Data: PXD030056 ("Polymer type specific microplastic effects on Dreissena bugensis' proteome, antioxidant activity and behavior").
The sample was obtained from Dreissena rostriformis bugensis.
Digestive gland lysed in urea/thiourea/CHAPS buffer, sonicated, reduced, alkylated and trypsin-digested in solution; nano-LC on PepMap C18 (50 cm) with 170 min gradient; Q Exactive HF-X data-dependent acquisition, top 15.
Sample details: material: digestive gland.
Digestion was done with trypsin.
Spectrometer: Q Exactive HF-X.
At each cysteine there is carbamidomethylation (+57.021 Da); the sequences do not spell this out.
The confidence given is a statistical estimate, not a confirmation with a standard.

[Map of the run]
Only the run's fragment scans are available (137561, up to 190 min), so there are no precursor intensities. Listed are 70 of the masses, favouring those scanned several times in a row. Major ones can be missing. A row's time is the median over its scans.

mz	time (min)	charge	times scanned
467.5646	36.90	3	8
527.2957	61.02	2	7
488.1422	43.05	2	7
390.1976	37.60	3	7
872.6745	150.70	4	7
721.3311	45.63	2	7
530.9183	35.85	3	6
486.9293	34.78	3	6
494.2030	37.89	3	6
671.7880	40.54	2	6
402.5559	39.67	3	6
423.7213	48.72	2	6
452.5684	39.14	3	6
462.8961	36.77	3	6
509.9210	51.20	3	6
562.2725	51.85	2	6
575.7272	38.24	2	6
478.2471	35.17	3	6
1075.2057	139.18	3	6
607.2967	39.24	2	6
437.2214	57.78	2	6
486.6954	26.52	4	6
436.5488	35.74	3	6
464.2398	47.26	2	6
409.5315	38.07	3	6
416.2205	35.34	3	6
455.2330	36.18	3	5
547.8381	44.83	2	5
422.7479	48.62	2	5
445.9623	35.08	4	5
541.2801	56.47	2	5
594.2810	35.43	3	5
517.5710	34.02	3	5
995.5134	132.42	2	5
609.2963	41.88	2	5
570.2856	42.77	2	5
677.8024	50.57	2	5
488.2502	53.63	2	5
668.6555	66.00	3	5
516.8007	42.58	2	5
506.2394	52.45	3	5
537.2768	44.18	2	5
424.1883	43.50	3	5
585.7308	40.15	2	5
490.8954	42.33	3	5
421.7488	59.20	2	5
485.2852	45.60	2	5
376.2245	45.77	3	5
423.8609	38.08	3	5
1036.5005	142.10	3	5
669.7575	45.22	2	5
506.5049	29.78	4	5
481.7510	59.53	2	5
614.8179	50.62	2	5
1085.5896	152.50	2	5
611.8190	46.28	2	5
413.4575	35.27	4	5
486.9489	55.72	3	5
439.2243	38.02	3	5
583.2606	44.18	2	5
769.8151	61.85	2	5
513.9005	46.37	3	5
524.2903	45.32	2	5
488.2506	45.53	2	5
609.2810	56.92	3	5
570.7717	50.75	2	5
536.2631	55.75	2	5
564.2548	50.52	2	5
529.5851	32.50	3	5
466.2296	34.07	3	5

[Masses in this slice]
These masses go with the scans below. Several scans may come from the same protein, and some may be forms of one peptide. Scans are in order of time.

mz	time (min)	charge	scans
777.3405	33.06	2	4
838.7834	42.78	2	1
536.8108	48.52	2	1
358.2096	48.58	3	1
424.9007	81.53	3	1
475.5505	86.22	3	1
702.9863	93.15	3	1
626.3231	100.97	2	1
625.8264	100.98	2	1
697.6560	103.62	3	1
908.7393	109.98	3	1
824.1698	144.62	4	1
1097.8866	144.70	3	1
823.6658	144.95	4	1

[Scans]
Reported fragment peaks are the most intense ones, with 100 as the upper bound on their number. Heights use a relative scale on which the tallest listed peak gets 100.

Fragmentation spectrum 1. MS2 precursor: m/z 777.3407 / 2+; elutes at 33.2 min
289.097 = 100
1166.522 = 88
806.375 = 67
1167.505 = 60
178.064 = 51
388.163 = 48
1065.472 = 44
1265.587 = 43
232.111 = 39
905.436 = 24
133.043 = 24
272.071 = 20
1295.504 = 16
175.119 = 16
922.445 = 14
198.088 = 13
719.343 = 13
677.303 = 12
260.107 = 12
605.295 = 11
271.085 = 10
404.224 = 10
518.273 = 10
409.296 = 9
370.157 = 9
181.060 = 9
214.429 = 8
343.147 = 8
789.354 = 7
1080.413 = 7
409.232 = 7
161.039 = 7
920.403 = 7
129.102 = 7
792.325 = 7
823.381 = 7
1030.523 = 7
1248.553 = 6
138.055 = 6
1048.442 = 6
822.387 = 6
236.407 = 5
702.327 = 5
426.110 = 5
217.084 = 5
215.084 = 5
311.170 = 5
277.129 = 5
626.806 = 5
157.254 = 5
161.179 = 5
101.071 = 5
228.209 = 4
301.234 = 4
Likeliest peptide: CQVTCVSNSNTQR (high, 99%)
From: Uncharacterized protein (DPMN_180207, A0A9D4EHQ7, Dreissena polymorpha)
Identified fragments: immonium Q = 101.07, a1+ = 133.04, y1+ = 175.12, int. CV-CO = 232.11, int. CV = 260.11, b2-H2O+ = 271.09, b2-NH3+ = 272.07, b2+ = 289.10, b3-H2O+ = 370.16, b3+ = 388.16, y3+ = 404.22, y4+ = 518.27, y5+ = 605.30, y6+ = 719.34, y7-NH3+ = 789.35, y7+ = 806.38, y8+ = 905.44, y9-NH3+ = 1048.44, y9+ = 1065.47, y10+ = 1166.52, y11-NH3+ = 1248.55, y11+ = 1265.59

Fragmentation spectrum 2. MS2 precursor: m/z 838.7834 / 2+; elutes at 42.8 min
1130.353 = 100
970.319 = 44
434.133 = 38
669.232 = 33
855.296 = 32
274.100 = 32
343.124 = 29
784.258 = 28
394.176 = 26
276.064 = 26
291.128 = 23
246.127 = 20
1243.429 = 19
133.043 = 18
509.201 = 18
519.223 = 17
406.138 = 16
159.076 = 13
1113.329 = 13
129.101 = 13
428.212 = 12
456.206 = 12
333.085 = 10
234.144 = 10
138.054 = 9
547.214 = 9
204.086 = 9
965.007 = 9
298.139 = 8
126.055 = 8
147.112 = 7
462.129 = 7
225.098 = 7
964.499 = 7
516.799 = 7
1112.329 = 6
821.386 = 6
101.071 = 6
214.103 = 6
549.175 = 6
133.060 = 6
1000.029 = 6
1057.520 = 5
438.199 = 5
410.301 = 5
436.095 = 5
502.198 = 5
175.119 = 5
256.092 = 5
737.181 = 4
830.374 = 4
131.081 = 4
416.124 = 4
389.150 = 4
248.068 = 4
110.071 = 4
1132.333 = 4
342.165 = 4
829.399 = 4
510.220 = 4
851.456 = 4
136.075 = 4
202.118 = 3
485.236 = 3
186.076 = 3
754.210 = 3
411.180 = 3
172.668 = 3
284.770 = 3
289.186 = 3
Likeliest peptide: TGECVCDADCDCSK (high, 99%)
From: Metallothionein (DPMN_157294, A0A9D4EGV4, Dreissena polymorpha)
Identified fragments: y1-H2O+ = 129.10, a2+ = 131.08, immonium C(cam) = 133.04, y1+ = 147.11, b2+ = 159.08, y2+ = 234.14, int. CS = 248.07, int. CD = 276.06, int. ECV = 389.15, y3+ = 394.18, int. CDC = 436.10, int. CDAD = 462.13, y4+ = 509.20, a5+ = 519.22, b5+ = 547.21, int. ECVC = 549.18, y5+ = 669.23, y6+ = 784.26, y7+ = 855.30, y8+ = 970.32, y9-NH3+ = 1113.33, y9+ = 1130.35

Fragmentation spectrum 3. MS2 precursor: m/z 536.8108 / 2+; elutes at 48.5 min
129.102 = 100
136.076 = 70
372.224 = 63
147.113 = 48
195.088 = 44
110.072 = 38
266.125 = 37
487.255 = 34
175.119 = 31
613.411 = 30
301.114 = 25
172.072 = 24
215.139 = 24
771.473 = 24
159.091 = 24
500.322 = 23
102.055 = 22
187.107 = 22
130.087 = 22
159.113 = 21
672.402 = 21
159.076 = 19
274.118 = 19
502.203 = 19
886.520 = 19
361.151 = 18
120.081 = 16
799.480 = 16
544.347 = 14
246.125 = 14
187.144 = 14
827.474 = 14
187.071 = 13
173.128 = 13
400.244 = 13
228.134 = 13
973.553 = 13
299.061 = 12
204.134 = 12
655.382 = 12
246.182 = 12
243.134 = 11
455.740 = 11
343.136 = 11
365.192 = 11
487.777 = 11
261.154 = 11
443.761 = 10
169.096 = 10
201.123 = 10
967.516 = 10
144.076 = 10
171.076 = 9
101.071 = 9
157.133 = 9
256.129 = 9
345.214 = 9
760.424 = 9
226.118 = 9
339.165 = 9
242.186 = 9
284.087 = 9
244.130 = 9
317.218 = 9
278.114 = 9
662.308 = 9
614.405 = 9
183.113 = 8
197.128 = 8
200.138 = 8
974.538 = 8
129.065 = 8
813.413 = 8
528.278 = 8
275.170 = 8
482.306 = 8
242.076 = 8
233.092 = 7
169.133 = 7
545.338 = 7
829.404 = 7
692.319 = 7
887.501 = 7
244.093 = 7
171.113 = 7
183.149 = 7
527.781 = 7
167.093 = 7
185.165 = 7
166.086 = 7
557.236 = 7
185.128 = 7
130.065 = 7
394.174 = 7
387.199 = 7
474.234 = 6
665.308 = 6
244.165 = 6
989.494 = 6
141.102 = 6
Likeliest peptide: VSSWLKPAGK (high, 99%)
From: Uncharacterized protein (DPMN_180207, A0A9D4EHQ7, Dreissena polymorpha)
Identified fragments: y1-H2O+ = 129.10, y1-NH3+ = 130.09, y1+ = 147.11, immonium W = 159.09, a2+ = 159.11, b2-H2O+ = 169.10, b2+ = 187.11, y2+ = 204.13, int. PAG = 226.12, b3-H2O+ = 256.13, y3+ = 275.17, int. SSW = 361.15, y4+ = 372.22, y7++ = 400.24, y8++ = 443.76, int. SSWL = 474.23, y5+ = 500.32, y6+ = 613.41, y7+ = 799.48, y8+ = 886.52, y9+ = 973.55

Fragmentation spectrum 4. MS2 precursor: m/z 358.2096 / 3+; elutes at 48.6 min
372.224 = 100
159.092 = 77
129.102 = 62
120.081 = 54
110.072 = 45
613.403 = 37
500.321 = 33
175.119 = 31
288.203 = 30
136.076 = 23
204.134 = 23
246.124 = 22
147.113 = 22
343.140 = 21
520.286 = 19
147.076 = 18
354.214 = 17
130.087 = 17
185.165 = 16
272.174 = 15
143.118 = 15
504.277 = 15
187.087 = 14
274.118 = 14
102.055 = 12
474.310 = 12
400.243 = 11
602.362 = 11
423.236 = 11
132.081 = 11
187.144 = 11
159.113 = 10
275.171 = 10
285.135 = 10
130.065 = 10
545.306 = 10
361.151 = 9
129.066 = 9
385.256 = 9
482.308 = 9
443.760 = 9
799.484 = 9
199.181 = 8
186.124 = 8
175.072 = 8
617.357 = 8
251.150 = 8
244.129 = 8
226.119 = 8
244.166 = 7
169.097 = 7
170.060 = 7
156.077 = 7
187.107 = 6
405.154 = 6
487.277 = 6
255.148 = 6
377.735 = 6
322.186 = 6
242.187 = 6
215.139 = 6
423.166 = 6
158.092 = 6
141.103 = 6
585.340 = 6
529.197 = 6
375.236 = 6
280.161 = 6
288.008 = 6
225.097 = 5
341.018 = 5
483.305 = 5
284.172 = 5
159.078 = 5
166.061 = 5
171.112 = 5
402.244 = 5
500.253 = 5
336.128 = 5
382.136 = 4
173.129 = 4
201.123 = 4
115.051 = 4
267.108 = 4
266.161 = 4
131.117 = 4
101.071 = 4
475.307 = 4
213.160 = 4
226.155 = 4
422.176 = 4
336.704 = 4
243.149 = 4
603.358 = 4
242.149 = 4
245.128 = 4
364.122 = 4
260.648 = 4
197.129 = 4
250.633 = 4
The same neutral mass as scan 3, in a different charge state and at about the same time. The peaks in common include scan 3's y2+, y3+, y4+, y5+, y6+, y7+, y7++ and y8++.
Likeliest peptide: VSSWLKPAGK (high, 99%)
From: Uncharacterized protein (DPMN_180207, A0A9D4EHQ7, Dreissena polymorpha)
Identified fragments: y1-H2O+ = 129.10, y1-NH3+ = 130.09, y1+ = 147.11, immonium W = 159.09, a2+ = 159.11, b2-H2O+ = 169.10, y2-H2O+ = 186.12, b2+ = 187.11, y2+ = 204.13, int. PAG = 226.12, y5-NH3++ = 242.15, y3+ = 275.17, int. SSW-H2O = 343.14, y4-H2O+ = 354.21, int. SSW = 361.15, y4+ = 372.22, y7++ = 400.24, y8++ = 443.76, y9++ = 487.28, y5+ = 500.32, y6+ = 613.40, y7+ = 799.48

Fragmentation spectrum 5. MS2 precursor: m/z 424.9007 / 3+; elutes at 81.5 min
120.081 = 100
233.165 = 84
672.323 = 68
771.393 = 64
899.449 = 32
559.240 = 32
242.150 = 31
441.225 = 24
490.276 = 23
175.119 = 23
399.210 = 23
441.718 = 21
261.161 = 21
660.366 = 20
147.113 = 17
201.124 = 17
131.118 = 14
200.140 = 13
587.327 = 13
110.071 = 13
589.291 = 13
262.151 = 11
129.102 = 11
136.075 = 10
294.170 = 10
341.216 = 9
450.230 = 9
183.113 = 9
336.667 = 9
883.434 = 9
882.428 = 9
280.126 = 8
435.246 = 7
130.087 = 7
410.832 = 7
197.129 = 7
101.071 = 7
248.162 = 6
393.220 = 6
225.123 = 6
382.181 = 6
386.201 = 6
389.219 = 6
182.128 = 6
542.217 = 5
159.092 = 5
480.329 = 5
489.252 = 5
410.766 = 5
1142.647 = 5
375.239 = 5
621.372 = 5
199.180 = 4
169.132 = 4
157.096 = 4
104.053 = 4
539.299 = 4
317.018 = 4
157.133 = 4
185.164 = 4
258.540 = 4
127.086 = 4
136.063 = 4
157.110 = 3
Likeliest peptide: LFIQVLCHSR (high, 99%)
From: Uncharacterized protein (DPMN_180207, A0A9D4EHQ7, Dreissena polymorpha)
Identified fragments: immonium Q = 101.07, immonium H = 110.07, immonium F = 120.08, y1-H2O+ = 157.11, y1+ = 175.12, a2+ = 233.17, int. IQ = 242.15, b2+ = 261.16, y2+ = 262.15, y4++ = 280.13, y5++ = 336.67, int. IQV = 341.22, y3-NH3+ = 382.18, y6++ = 386.20, int. FIQ = 389.22, y3+ = 399.21, y7-H2O++ = 441.23, y7-NH3++ = 441.72, y7++ = 450.23, y4-NH3+ = 542.22, y4+ = 559.24, y5+ = 672.32, y6+ = 771.39, y7-NH3+ = 882.43, y7-NH3+ M+1 = 883.43, y7+ = 899.45

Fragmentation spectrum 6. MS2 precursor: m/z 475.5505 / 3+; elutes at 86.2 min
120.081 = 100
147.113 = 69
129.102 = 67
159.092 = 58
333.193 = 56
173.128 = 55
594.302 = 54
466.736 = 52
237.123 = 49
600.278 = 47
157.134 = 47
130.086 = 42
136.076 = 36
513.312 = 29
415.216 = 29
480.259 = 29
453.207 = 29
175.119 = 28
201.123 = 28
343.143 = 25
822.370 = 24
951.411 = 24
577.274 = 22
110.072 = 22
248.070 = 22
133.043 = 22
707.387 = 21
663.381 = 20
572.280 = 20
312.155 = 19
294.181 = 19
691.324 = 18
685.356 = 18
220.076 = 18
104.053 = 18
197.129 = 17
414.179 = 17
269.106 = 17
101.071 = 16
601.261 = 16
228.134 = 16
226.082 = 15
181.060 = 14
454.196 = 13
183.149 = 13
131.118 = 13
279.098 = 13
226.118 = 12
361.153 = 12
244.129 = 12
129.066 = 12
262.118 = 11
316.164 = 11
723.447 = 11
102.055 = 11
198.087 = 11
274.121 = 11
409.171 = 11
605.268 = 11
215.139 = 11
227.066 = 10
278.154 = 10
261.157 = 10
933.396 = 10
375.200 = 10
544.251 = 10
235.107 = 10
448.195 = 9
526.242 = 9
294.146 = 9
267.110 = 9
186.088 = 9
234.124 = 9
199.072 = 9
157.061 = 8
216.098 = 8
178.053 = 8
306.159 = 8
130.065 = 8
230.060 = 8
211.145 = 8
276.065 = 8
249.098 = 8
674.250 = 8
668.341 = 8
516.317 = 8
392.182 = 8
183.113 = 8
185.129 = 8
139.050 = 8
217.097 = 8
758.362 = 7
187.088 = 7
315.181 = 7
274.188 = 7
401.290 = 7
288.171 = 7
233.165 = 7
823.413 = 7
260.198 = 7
Likeliest peptide: ICSIEMFEHMK (high, 99%)
From: Uncharacterized protein (DPMN_180207, A0A9D4EHQ7, Dreissena polymorpha)
Identified fragments: immonium E = 102.06, immonium M = 104.05, immonium H = 110.07, immonium F = 120.08, y1-H2O+ = 129.10, y1-NH3+ = 130.09, immonium C(cam) = 133.04, y1+ = 147.11, b2+ = 274.12, y2+ = 278.15, b3-H2O+ = 343.14, b3+ = 361.15, int. FEH = 414.18, y3+ = 415.22, y4-H2O+ = 526.24, y4+ = 544.25, y5+ = 691.32, y6+ = 822.37, y7-H2O+ = 933.40, y7+ = 951.41

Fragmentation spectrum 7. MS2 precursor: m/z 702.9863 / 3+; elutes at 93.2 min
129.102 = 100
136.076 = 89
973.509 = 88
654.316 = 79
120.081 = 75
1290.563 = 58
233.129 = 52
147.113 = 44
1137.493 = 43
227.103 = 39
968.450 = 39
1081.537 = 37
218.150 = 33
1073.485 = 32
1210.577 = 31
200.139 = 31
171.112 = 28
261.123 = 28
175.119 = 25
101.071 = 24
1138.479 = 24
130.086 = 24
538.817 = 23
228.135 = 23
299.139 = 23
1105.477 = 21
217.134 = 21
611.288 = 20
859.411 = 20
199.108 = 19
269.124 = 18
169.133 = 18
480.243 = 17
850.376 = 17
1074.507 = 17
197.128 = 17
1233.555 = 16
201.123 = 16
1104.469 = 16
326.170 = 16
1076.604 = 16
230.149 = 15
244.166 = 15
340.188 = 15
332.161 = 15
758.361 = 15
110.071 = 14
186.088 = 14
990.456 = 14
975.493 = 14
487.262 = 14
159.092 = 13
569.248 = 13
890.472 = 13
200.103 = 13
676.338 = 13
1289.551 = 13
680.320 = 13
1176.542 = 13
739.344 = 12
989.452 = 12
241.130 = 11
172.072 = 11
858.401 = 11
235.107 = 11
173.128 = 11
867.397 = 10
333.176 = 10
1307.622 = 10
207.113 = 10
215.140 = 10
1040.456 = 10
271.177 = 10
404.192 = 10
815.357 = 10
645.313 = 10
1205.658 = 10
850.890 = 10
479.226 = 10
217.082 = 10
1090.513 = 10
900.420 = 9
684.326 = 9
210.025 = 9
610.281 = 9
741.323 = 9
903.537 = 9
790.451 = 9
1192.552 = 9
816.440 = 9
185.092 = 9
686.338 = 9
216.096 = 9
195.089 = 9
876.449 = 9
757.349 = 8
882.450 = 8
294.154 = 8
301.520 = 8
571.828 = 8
Likeliest peptide: FPYAFDTKPGSDTEWM(ox)AK (fairly high, 90%)
From: Uncharacterized protein (DPMN_180207, A0A9D4EHQ7, Dreissena polymorpha)
Identified fragments: immonium F = 120.08, y1-H2O+ = 129.10, y1-NH3+ = 130.09, immonium Y = 136.08, y1+ = 147.11, immonium W = 159.09, y2-H2O+ = 200.14, y2-NH3+ = 201.12, a2+ = 217.13, y2+ = 218.15, int. PYA = 332.16, b4+ = 479.23, y10++ = 569.25, y5+ = 680.32, b6+ = 741.32, y15++ = 850.38, y9+ = 1040.46, y10-CH4SO+ = 1073.49, y10+ = 1137.49

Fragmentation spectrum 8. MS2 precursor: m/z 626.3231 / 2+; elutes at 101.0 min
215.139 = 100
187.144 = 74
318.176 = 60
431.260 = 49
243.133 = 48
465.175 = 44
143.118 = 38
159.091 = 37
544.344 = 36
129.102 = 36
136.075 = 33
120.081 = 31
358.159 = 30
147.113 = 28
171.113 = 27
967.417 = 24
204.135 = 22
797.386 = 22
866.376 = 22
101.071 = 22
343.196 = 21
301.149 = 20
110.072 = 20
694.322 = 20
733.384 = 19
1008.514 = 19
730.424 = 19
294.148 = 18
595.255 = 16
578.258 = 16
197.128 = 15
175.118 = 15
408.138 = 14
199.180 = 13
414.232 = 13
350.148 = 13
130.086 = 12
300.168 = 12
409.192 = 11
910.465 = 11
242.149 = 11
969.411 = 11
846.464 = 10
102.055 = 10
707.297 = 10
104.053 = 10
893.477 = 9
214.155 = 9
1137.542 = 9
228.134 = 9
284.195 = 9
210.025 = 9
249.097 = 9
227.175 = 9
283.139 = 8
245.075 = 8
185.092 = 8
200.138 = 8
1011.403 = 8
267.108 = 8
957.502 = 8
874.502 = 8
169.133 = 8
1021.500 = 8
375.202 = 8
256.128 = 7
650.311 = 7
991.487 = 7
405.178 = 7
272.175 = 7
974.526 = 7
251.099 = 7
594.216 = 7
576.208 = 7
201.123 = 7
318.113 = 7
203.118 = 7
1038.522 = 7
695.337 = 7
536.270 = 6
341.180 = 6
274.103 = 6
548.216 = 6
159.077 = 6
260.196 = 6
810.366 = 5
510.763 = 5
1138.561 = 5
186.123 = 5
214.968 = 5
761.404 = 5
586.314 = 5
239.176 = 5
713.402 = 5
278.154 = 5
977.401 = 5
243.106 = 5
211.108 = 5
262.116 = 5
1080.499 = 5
Likeliest peptide: IEDYWIINGK via the M+1 peak (high, 99%)
From: Uncharacterized protein (DPMN_180207, A0A9D4EHQ7, Dreissena polymorpha)
Identified fragments: immonium E = 102.06, y1-H2O+ = 129.10, y1-NH3+ = 130.09, immonium Y = 136.08, y1+ = 147.11, immonium W = 159.09, y2-H2O+ = 186.12, y2+ = 204.14, a2+ = 215.14, b2+ = 243.13, y3-H2O+ = 300.17, y3-NH3+ = 301.15, y3+ = 318.18, b3+ = 358.16, int. EDY = 408.14, y4-NH3+ = 414.23, y4+ = 431.26, int. DYW = 465.18, y5+ = 544.34, int. DYWI = 578.26, int. EDYW = 594.22, b5+ = 707.30, y6-NH3+ = 713.40, y6+ = 730.42, y7+ = 893.48, y8-NH3+ = 991.49, y8+ = 1008.51, y9+ = 1137.54

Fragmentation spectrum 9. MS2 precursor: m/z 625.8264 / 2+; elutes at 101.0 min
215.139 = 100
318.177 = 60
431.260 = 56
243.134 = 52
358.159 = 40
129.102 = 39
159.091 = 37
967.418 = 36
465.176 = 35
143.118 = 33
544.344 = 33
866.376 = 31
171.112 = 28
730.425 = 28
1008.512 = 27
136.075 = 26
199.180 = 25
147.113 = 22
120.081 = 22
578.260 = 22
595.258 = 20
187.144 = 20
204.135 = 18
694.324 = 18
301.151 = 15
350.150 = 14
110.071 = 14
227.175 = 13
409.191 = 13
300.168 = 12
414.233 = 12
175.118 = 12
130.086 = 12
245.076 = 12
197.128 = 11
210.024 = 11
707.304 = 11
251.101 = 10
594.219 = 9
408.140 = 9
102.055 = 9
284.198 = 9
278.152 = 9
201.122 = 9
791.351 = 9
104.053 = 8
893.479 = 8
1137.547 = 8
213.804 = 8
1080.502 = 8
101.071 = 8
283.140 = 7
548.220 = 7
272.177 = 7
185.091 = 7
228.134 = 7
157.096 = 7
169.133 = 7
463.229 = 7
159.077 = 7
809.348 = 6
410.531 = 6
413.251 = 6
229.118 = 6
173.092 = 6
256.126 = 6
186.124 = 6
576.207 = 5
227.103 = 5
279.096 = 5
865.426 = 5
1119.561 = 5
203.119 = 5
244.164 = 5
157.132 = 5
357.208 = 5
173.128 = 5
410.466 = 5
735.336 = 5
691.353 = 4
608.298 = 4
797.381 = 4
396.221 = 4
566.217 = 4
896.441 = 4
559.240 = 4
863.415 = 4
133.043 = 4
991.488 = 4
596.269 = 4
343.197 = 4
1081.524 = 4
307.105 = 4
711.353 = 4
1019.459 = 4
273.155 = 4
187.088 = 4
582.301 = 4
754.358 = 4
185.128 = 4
Likeliest peptide: IEDYWIINGK (high, 99%)
From: Uncharacterized protein (DPMN_180207, A0A9D4EHQ7, Dreissena polymorpha)
Identified fragments: immonium E = 102.06, y1-H2O+ = 129.10, y1-NH3+ = 130.09, immonium Y = 136.08, y1+ = 147.11, immonium W = 159.09, y2-H2O+ = 186.12, int. II-CO = 199.18, y2+ = 204.14, a2+ = 215.14, int. II = 227.18, int. IN = 228.13, b2+ = 243.13, int. ED = 245.08, int. DY-CO = 251.10, int. DY = 279.10, y3-H2O+ = 300.17, y3-NH3+ = 301.15, y3+ = 318.18, int. YW = 350.15, b3+ = 358.16, int. EDY = 408.14, y4-H2O+ = 413.25, y4-NH3+ = 414.23, y4+ = 431.26, int. DYW = 465.18, y5+ = 544.34, int. DYWI = 578.26, int. EDYW = 594.22, b5+ = 707.30, y6+ = 730.43, y7+ = 893.48, y8-NH3+ = 991.49, y8+ = 1008.51, y9+ = 1137.55

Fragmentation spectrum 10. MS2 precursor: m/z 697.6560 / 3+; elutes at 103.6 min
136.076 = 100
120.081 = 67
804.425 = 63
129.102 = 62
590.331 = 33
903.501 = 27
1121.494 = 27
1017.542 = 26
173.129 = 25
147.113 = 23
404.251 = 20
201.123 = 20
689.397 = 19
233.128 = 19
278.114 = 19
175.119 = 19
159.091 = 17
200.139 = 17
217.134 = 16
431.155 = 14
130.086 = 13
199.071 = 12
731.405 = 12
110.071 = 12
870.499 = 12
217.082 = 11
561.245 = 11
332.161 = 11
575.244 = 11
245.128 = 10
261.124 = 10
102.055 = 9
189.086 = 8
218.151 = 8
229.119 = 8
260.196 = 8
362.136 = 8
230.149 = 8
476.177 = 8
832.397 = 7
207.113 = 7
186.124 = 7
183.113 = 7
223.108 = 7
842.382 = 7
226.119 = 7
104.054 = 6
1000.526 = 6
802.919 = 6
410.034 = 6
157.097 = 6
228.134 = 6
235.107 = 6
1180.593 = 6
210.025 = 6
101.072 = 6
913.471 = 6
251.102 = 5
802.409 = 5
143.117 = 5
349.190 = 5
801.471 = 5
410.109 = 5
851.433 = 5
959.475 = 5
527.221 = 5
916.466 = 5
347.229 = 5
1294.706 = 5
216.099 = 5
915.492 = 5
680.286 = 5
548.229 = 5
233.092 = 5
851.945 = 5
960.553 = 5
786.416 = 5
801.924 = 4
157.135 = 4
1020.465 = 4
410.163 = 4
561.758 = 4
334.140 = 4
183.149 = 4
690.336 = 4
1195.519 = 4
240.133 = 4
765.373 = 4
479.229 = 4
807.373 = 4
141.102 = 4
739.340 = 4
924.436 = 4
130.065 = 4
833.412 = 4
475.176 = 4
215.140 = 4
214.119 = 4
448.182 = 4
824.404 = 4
Relative to scan 7, this peptide measures about 15.99 Da lighter. Shared peaks include that scan's b4+, y1+ and y2+. Moved by the same mass, divided by the ion's charge: that scan's y10+ to 1121.49, y10++ to 561.25.
Likeliest peptide: FPYAFDTKPGSDTEWMAK (fairly high, 90%)
From: Uncharacterized protein (DPMN_180207, A0A9D4EHQ7, Dreissena polymorpha)
Identified fragments: immonium E = 102.06, immonium M = 104.05, immonium F = 120.08, y1-H2O+ = 129.10, y1-NH3+ = 130.09, immonium Y = 136.08, y1+ = 147.11, immonium W = 159.09, y2-H2O+ = 200.14, y2-NH3+ = 201.12, a2+ = 217.13, y2+ = 218.15, b2+ = 245.13, y3-NH3+ = 332.16, int. AFD = 334.14, y3+ = 349.19, b4+ = 479.23, y10++ = 561.25, y6+ = 765.37, b7+ = 842.38, y10+ = 1121.49

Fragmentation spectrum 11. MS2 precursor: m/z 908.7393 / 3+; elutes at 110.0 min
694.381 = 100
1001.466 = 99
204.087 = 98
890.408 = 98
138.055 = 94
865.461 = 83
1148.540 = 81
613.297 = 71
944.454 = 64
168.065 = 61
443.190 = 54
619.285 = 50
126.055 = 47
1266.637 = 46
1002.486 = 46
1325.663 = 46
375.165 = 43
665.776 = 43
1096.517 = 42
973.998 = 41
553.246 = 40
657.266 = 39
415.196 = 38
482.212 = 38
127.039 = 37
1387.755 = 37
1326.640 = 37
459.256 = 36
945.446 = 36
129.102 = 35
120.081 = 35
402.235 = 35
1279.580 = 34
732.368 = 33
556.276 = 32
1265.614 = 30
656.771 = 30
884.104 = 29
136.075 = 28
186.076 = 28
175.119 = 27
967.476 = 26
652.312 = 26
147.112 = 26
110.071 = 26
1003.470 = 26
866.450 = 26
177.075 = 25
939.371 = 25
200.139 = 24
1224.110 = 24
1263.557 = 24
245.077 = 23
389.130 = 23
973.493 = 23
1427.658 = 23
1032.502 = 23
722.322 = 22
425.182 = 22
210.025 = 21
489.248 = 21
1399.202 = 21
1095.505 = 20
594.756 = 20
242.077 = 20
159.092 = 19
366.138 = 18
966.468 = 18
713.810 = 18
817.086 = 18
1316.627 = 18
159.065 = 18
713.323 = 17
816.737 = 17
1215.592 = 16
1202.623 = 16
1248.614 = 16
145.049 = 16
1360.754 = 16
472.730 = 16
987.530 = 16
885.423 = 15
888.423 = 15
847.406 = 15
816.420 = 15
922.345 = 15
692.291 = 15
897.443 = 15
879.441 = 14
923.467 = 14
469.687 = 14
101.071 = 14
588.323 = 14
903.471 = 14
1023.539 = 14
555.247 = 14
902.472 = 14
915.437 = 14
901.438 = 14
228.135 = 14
Likeliest peptide: no confident match

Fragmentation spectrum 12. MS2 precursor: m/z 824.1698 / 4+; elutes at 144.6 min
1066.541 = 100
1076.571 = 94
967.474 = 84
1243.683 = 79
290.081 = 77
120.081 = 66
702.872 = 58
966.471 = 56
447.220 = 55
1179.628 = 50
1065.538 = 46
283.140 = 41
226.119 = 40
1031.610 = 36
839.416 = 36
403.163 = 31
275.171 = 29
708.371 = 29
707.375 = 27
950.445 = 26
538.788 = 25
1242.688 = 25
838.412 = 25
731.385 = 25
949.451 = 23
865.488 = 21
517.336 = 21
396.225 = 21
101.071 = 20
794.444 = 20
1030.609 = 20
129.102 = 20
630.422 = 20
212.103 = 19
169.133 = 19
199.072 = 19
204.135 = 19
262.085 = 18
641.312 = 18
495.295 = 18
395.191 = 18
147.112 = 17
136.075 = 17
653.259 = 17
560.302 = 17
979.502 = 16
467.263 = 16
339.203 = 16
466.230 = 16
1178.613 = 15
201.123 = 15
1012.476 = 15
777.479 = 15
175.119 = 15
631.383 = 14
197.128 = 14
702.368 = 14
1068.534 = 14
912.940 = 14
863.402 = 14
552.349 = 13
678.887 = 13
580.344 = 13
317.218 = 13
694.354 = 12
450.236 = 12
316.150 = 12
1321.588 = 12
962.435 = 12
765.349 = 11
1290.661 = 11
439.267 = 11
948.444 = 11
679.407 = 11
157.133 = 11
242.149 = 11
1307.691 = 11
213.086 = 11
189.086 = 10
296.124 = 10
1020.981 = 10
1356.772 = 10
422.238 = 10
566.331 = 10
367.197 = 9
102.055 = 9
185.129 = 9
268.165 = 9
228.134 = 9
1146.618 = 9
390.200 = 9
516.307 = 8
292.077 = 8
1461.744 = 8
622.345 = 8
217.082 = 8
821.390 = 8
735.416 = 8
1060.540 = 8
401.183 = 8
Likeliest peptide: ESPVAIETDKANEQHYEVPTEFFLTVLGK via the M+2 peak (fairly high, 90%)
From: Uncharacterized protein (DPMN_180207, A0A9D4EHQ7, Dreissena polymorpha)
Identified fragments: immonium Q = 101.07, a1+ = 102.06, immonium F = 120.08, y1-H2O+ = 129.10, immonium Y = 136.08, y1+ = 147.11, a2+ = 189.09, b2-H2O+ = 199.07, y2+ = 204.14, b2+ = 217.08, b3-H2O+ = 296.12, y3+ = 317.22, b4-H2O+ = 395.19, b5-H2O+ = 466.23, y5+ = 517.34, y6+ = 630.42, y7+ = 777.48, b17-H2O++ = 962.44, b18-NH3++ = 1012.48, b18++ = 1020.98

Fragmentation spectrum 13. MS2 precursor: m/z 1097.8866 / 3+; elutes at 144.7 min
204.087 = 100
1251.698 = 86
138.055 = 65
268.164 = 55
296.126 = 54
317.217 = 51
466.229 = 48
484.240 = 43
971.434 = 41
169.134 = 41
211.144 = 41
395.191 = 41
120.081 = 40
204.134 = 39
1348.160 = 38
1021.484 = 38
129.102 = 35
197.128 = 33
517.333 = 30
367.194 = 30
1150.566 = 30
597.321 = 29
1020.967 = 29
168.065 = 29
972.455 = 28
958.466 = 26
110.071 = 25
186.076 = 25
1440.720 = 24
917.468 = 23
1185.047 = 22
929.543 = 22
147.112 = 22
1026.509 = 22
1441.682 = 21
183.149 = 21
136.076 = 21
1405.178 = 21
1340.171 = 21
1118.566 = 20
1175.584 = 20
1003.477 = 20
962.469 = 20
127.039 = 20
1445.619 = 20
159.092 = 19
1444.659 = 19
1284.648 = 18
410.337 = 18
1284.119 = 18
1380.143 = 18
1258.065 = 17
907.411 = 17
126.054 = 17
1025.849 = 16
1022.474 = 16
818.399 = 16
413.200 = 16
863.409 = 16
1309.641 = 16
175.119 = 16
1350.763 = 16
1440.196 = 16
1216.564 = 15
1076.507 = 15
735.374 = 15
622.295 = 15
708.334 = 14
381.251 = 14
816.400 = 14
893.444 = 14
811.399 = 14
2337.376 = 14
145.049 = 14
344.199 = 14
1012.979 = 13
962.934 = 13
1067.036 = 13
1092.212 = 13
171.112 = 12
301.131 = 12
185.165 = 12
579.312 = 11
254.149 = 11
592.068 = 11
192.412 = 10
Likeliest peptide: ESPVAIETDKANEQHYEVPTEFFLTVLGK (fairly high, 90%)
From: Uncharacterized protein (DPMN_180207, A0A9D4EHQ7, Dreissena polymorpha)
Identified fragments: immonium H = 110.07, immonium F = 120.08, y1-H2O+ = 129.10, immonium Y = 136.08, y1+ = 147.11, y2+ = 204.13, int. PVA = 268.16, b3-H2O+ = 296.13, y3+ = 317.22, int. PVAI = 381.25, b4-H2O+ = 395.19, b4+ = 413.20, b5-H2O+ = 466.23, b5+ = 484.24, y5+ = 517.33, b6-H2O+ = 579.31, b6+ = 597.32, b15-H2O++ = 816.40, b17-NH3++ = 962.93, b17++ = 971.43, b18++ = 1020.97, y27+++ = 1025.85, y18-H2O++ = 1067.04, parent-NH3+++ = 1092.21, y20++ = 1175.58, y11+ = 1251.70, b22++ = 1258.07, y23++ = 1348.16, y12+ = 1350.76

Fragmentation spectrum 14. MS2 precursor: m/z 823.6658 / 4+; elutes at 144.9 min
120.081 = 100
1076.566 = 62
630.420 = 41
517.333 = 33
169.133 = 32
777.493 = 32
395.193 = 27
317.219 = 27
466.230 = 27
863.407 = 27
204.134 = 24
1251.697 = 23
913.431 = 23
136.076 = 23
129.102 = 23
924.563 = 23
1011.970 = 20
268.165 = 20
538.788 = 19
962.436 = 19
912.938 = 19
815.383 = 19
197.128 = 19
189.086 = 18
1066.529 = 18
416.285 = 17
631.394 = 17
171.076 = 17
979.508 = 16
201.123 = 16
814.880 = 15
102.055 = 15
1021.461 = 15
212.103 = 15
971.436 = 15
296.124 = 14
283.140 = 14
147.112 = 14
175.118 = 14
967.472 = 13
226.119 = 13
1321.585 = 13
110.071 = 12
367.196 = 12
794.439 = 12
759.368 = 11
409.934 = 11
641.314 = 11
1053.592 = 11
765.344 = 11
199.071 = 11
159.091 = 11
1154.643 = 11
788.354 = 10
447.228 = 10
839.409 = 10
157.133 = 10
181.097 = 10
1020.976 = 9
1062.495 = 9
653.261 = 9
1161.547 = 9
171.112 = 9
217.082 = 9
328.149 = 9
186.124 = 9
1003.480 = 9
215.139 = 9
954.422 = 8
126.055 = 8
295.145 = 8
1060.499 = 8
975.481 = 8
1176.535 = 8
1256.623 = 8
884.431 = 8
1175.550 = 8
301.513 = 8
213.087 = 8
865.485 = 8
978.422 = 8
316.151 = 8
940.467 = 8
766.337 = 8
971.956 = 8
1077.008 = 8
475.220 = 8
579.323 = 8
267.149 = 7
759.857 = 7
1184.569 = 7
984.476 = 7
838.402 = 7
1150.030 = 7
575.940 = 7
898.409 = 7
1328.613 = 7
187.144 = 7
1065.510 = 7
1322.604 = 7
The same neutral mass as scan 13, at another charge and at about the same time. The peaks in common include that scan's b17++, b18++, y1+, y2+, y3+, y5+ and y11+.
Likeliest peptide: ESPVAIETDKANEQHYEVPTEFFLTVLGK (fairly high, 90%)
From: Uncharacterized protein (DPMN_180207, A0A9D4EHQ7, Dreissena polymorpha)
Identified fragments: a1+ = 102.06, immonium H = 110.07, immonium F = 120.08, y1-H2O+ = 129.10, immonium Y = 136.08, y1+ = 147.11, int. PV-CO = 169.13, int. VA = 171.11, y2-H2O+ = 186.12, int. LT-CO = 187.14, a2+ = 189.09, int. PV = 197.13, b2-H2O+ = 199.07, int. TV = 201.12, y2+ = 204.13, int. LT = 215.14, b2+ = 217.08, int. FF-CO = 267.15, int. PVA = 268.17, int. FF = 295.15, b3-H2O+ = 296.12, y3+ = 317.22, int. PTE = 328.15, b4-H2O+ = 395.19, y4+ = 416.29, b5-H2O+ = 466.23, int. PTEF = 475.22, y5+ = 517.33, y6+ = 630.42, y7+ = 777.49, b16-NH3++ = 898.41, y8+ = 924.56, b17-H2O++ = 962.44, b17++ = 971.44, b18-H2O++ = 1011.97, b18++ = 1020.98, y9+ = 1053.59, b19-H2O++ = 1060.50, y10+ = 1154.64, b21-H2O++ = 1175.55, y11+ = 1251.70, b23-H2O++ = 1322.60

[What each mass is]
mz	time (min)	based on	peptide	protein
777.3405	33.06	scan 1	CQVTCVSNSNTQR	Uncharacterized protein (A0A9D4EHQ7)
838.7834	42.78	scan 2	TGECVCDADCDCSK	Metallothionein (A0A9D4EGV4)
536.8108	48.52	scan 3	VSSWLKPAGK	Uncharacterized protein (A0A9D4EHQ7)
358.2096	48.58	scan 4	VSSWLKPAGK	Uncharacterized protein (A0A9D4EHQ7)
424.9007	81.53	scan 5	LFIQVLCHSR	Uncharacterized protein (A0A9D4EHQ7)
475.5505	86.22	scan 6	ICSIEMFEHMK	Uncharacterized protein (A0A9D4EHQ7)
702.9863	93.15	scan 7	FPYAFDTKPGSDTEWM(ox)AK	Uncharacterized protein (A0A9D4EHQ7)
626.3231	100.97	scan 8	IEDYWIINGK via the M+1 peak	Uncharacterized protein (A0A9D4EHQ7)
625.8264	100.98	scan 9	IEDYWIINGK	Uncharacterized protein (A0A9D4EHQ7)
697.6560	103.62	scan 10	FPYAFDTKPGSDTEWMAK	Uncharacterized protein (A0A9D4EHQ7)
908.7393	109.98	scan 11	not assigned	-
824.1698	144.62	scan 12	ESPVAIETDKANEQHYEVPTEFFLTVLGK via the M+2 peak	Uncharacterized protein (A0A9D4EHQ7)
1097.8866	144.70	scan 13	ESPVAIETDKANEQHYEVPTEFFLTVLGK	Uncharacterized protein (A0A9D4EHQ7)
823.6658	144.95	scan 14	ESPVAIETDKANEQHYEVPTEFFLTVLGK	Uncharacterized protein (A0A9D4EHQ7)

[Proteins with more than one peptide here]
- Scans 1, 3, 4, 5, 6, 7, 8, 9, 10, 12, 13 and 14: 7 peptides of Uncharacterized protein (DPMN_180207, A0A9D4EHQ7, Dreissena polymorpha). These scans cover residues 44-72, 132-144, 179-189, 198-235 and 258-267 of its 340 residues.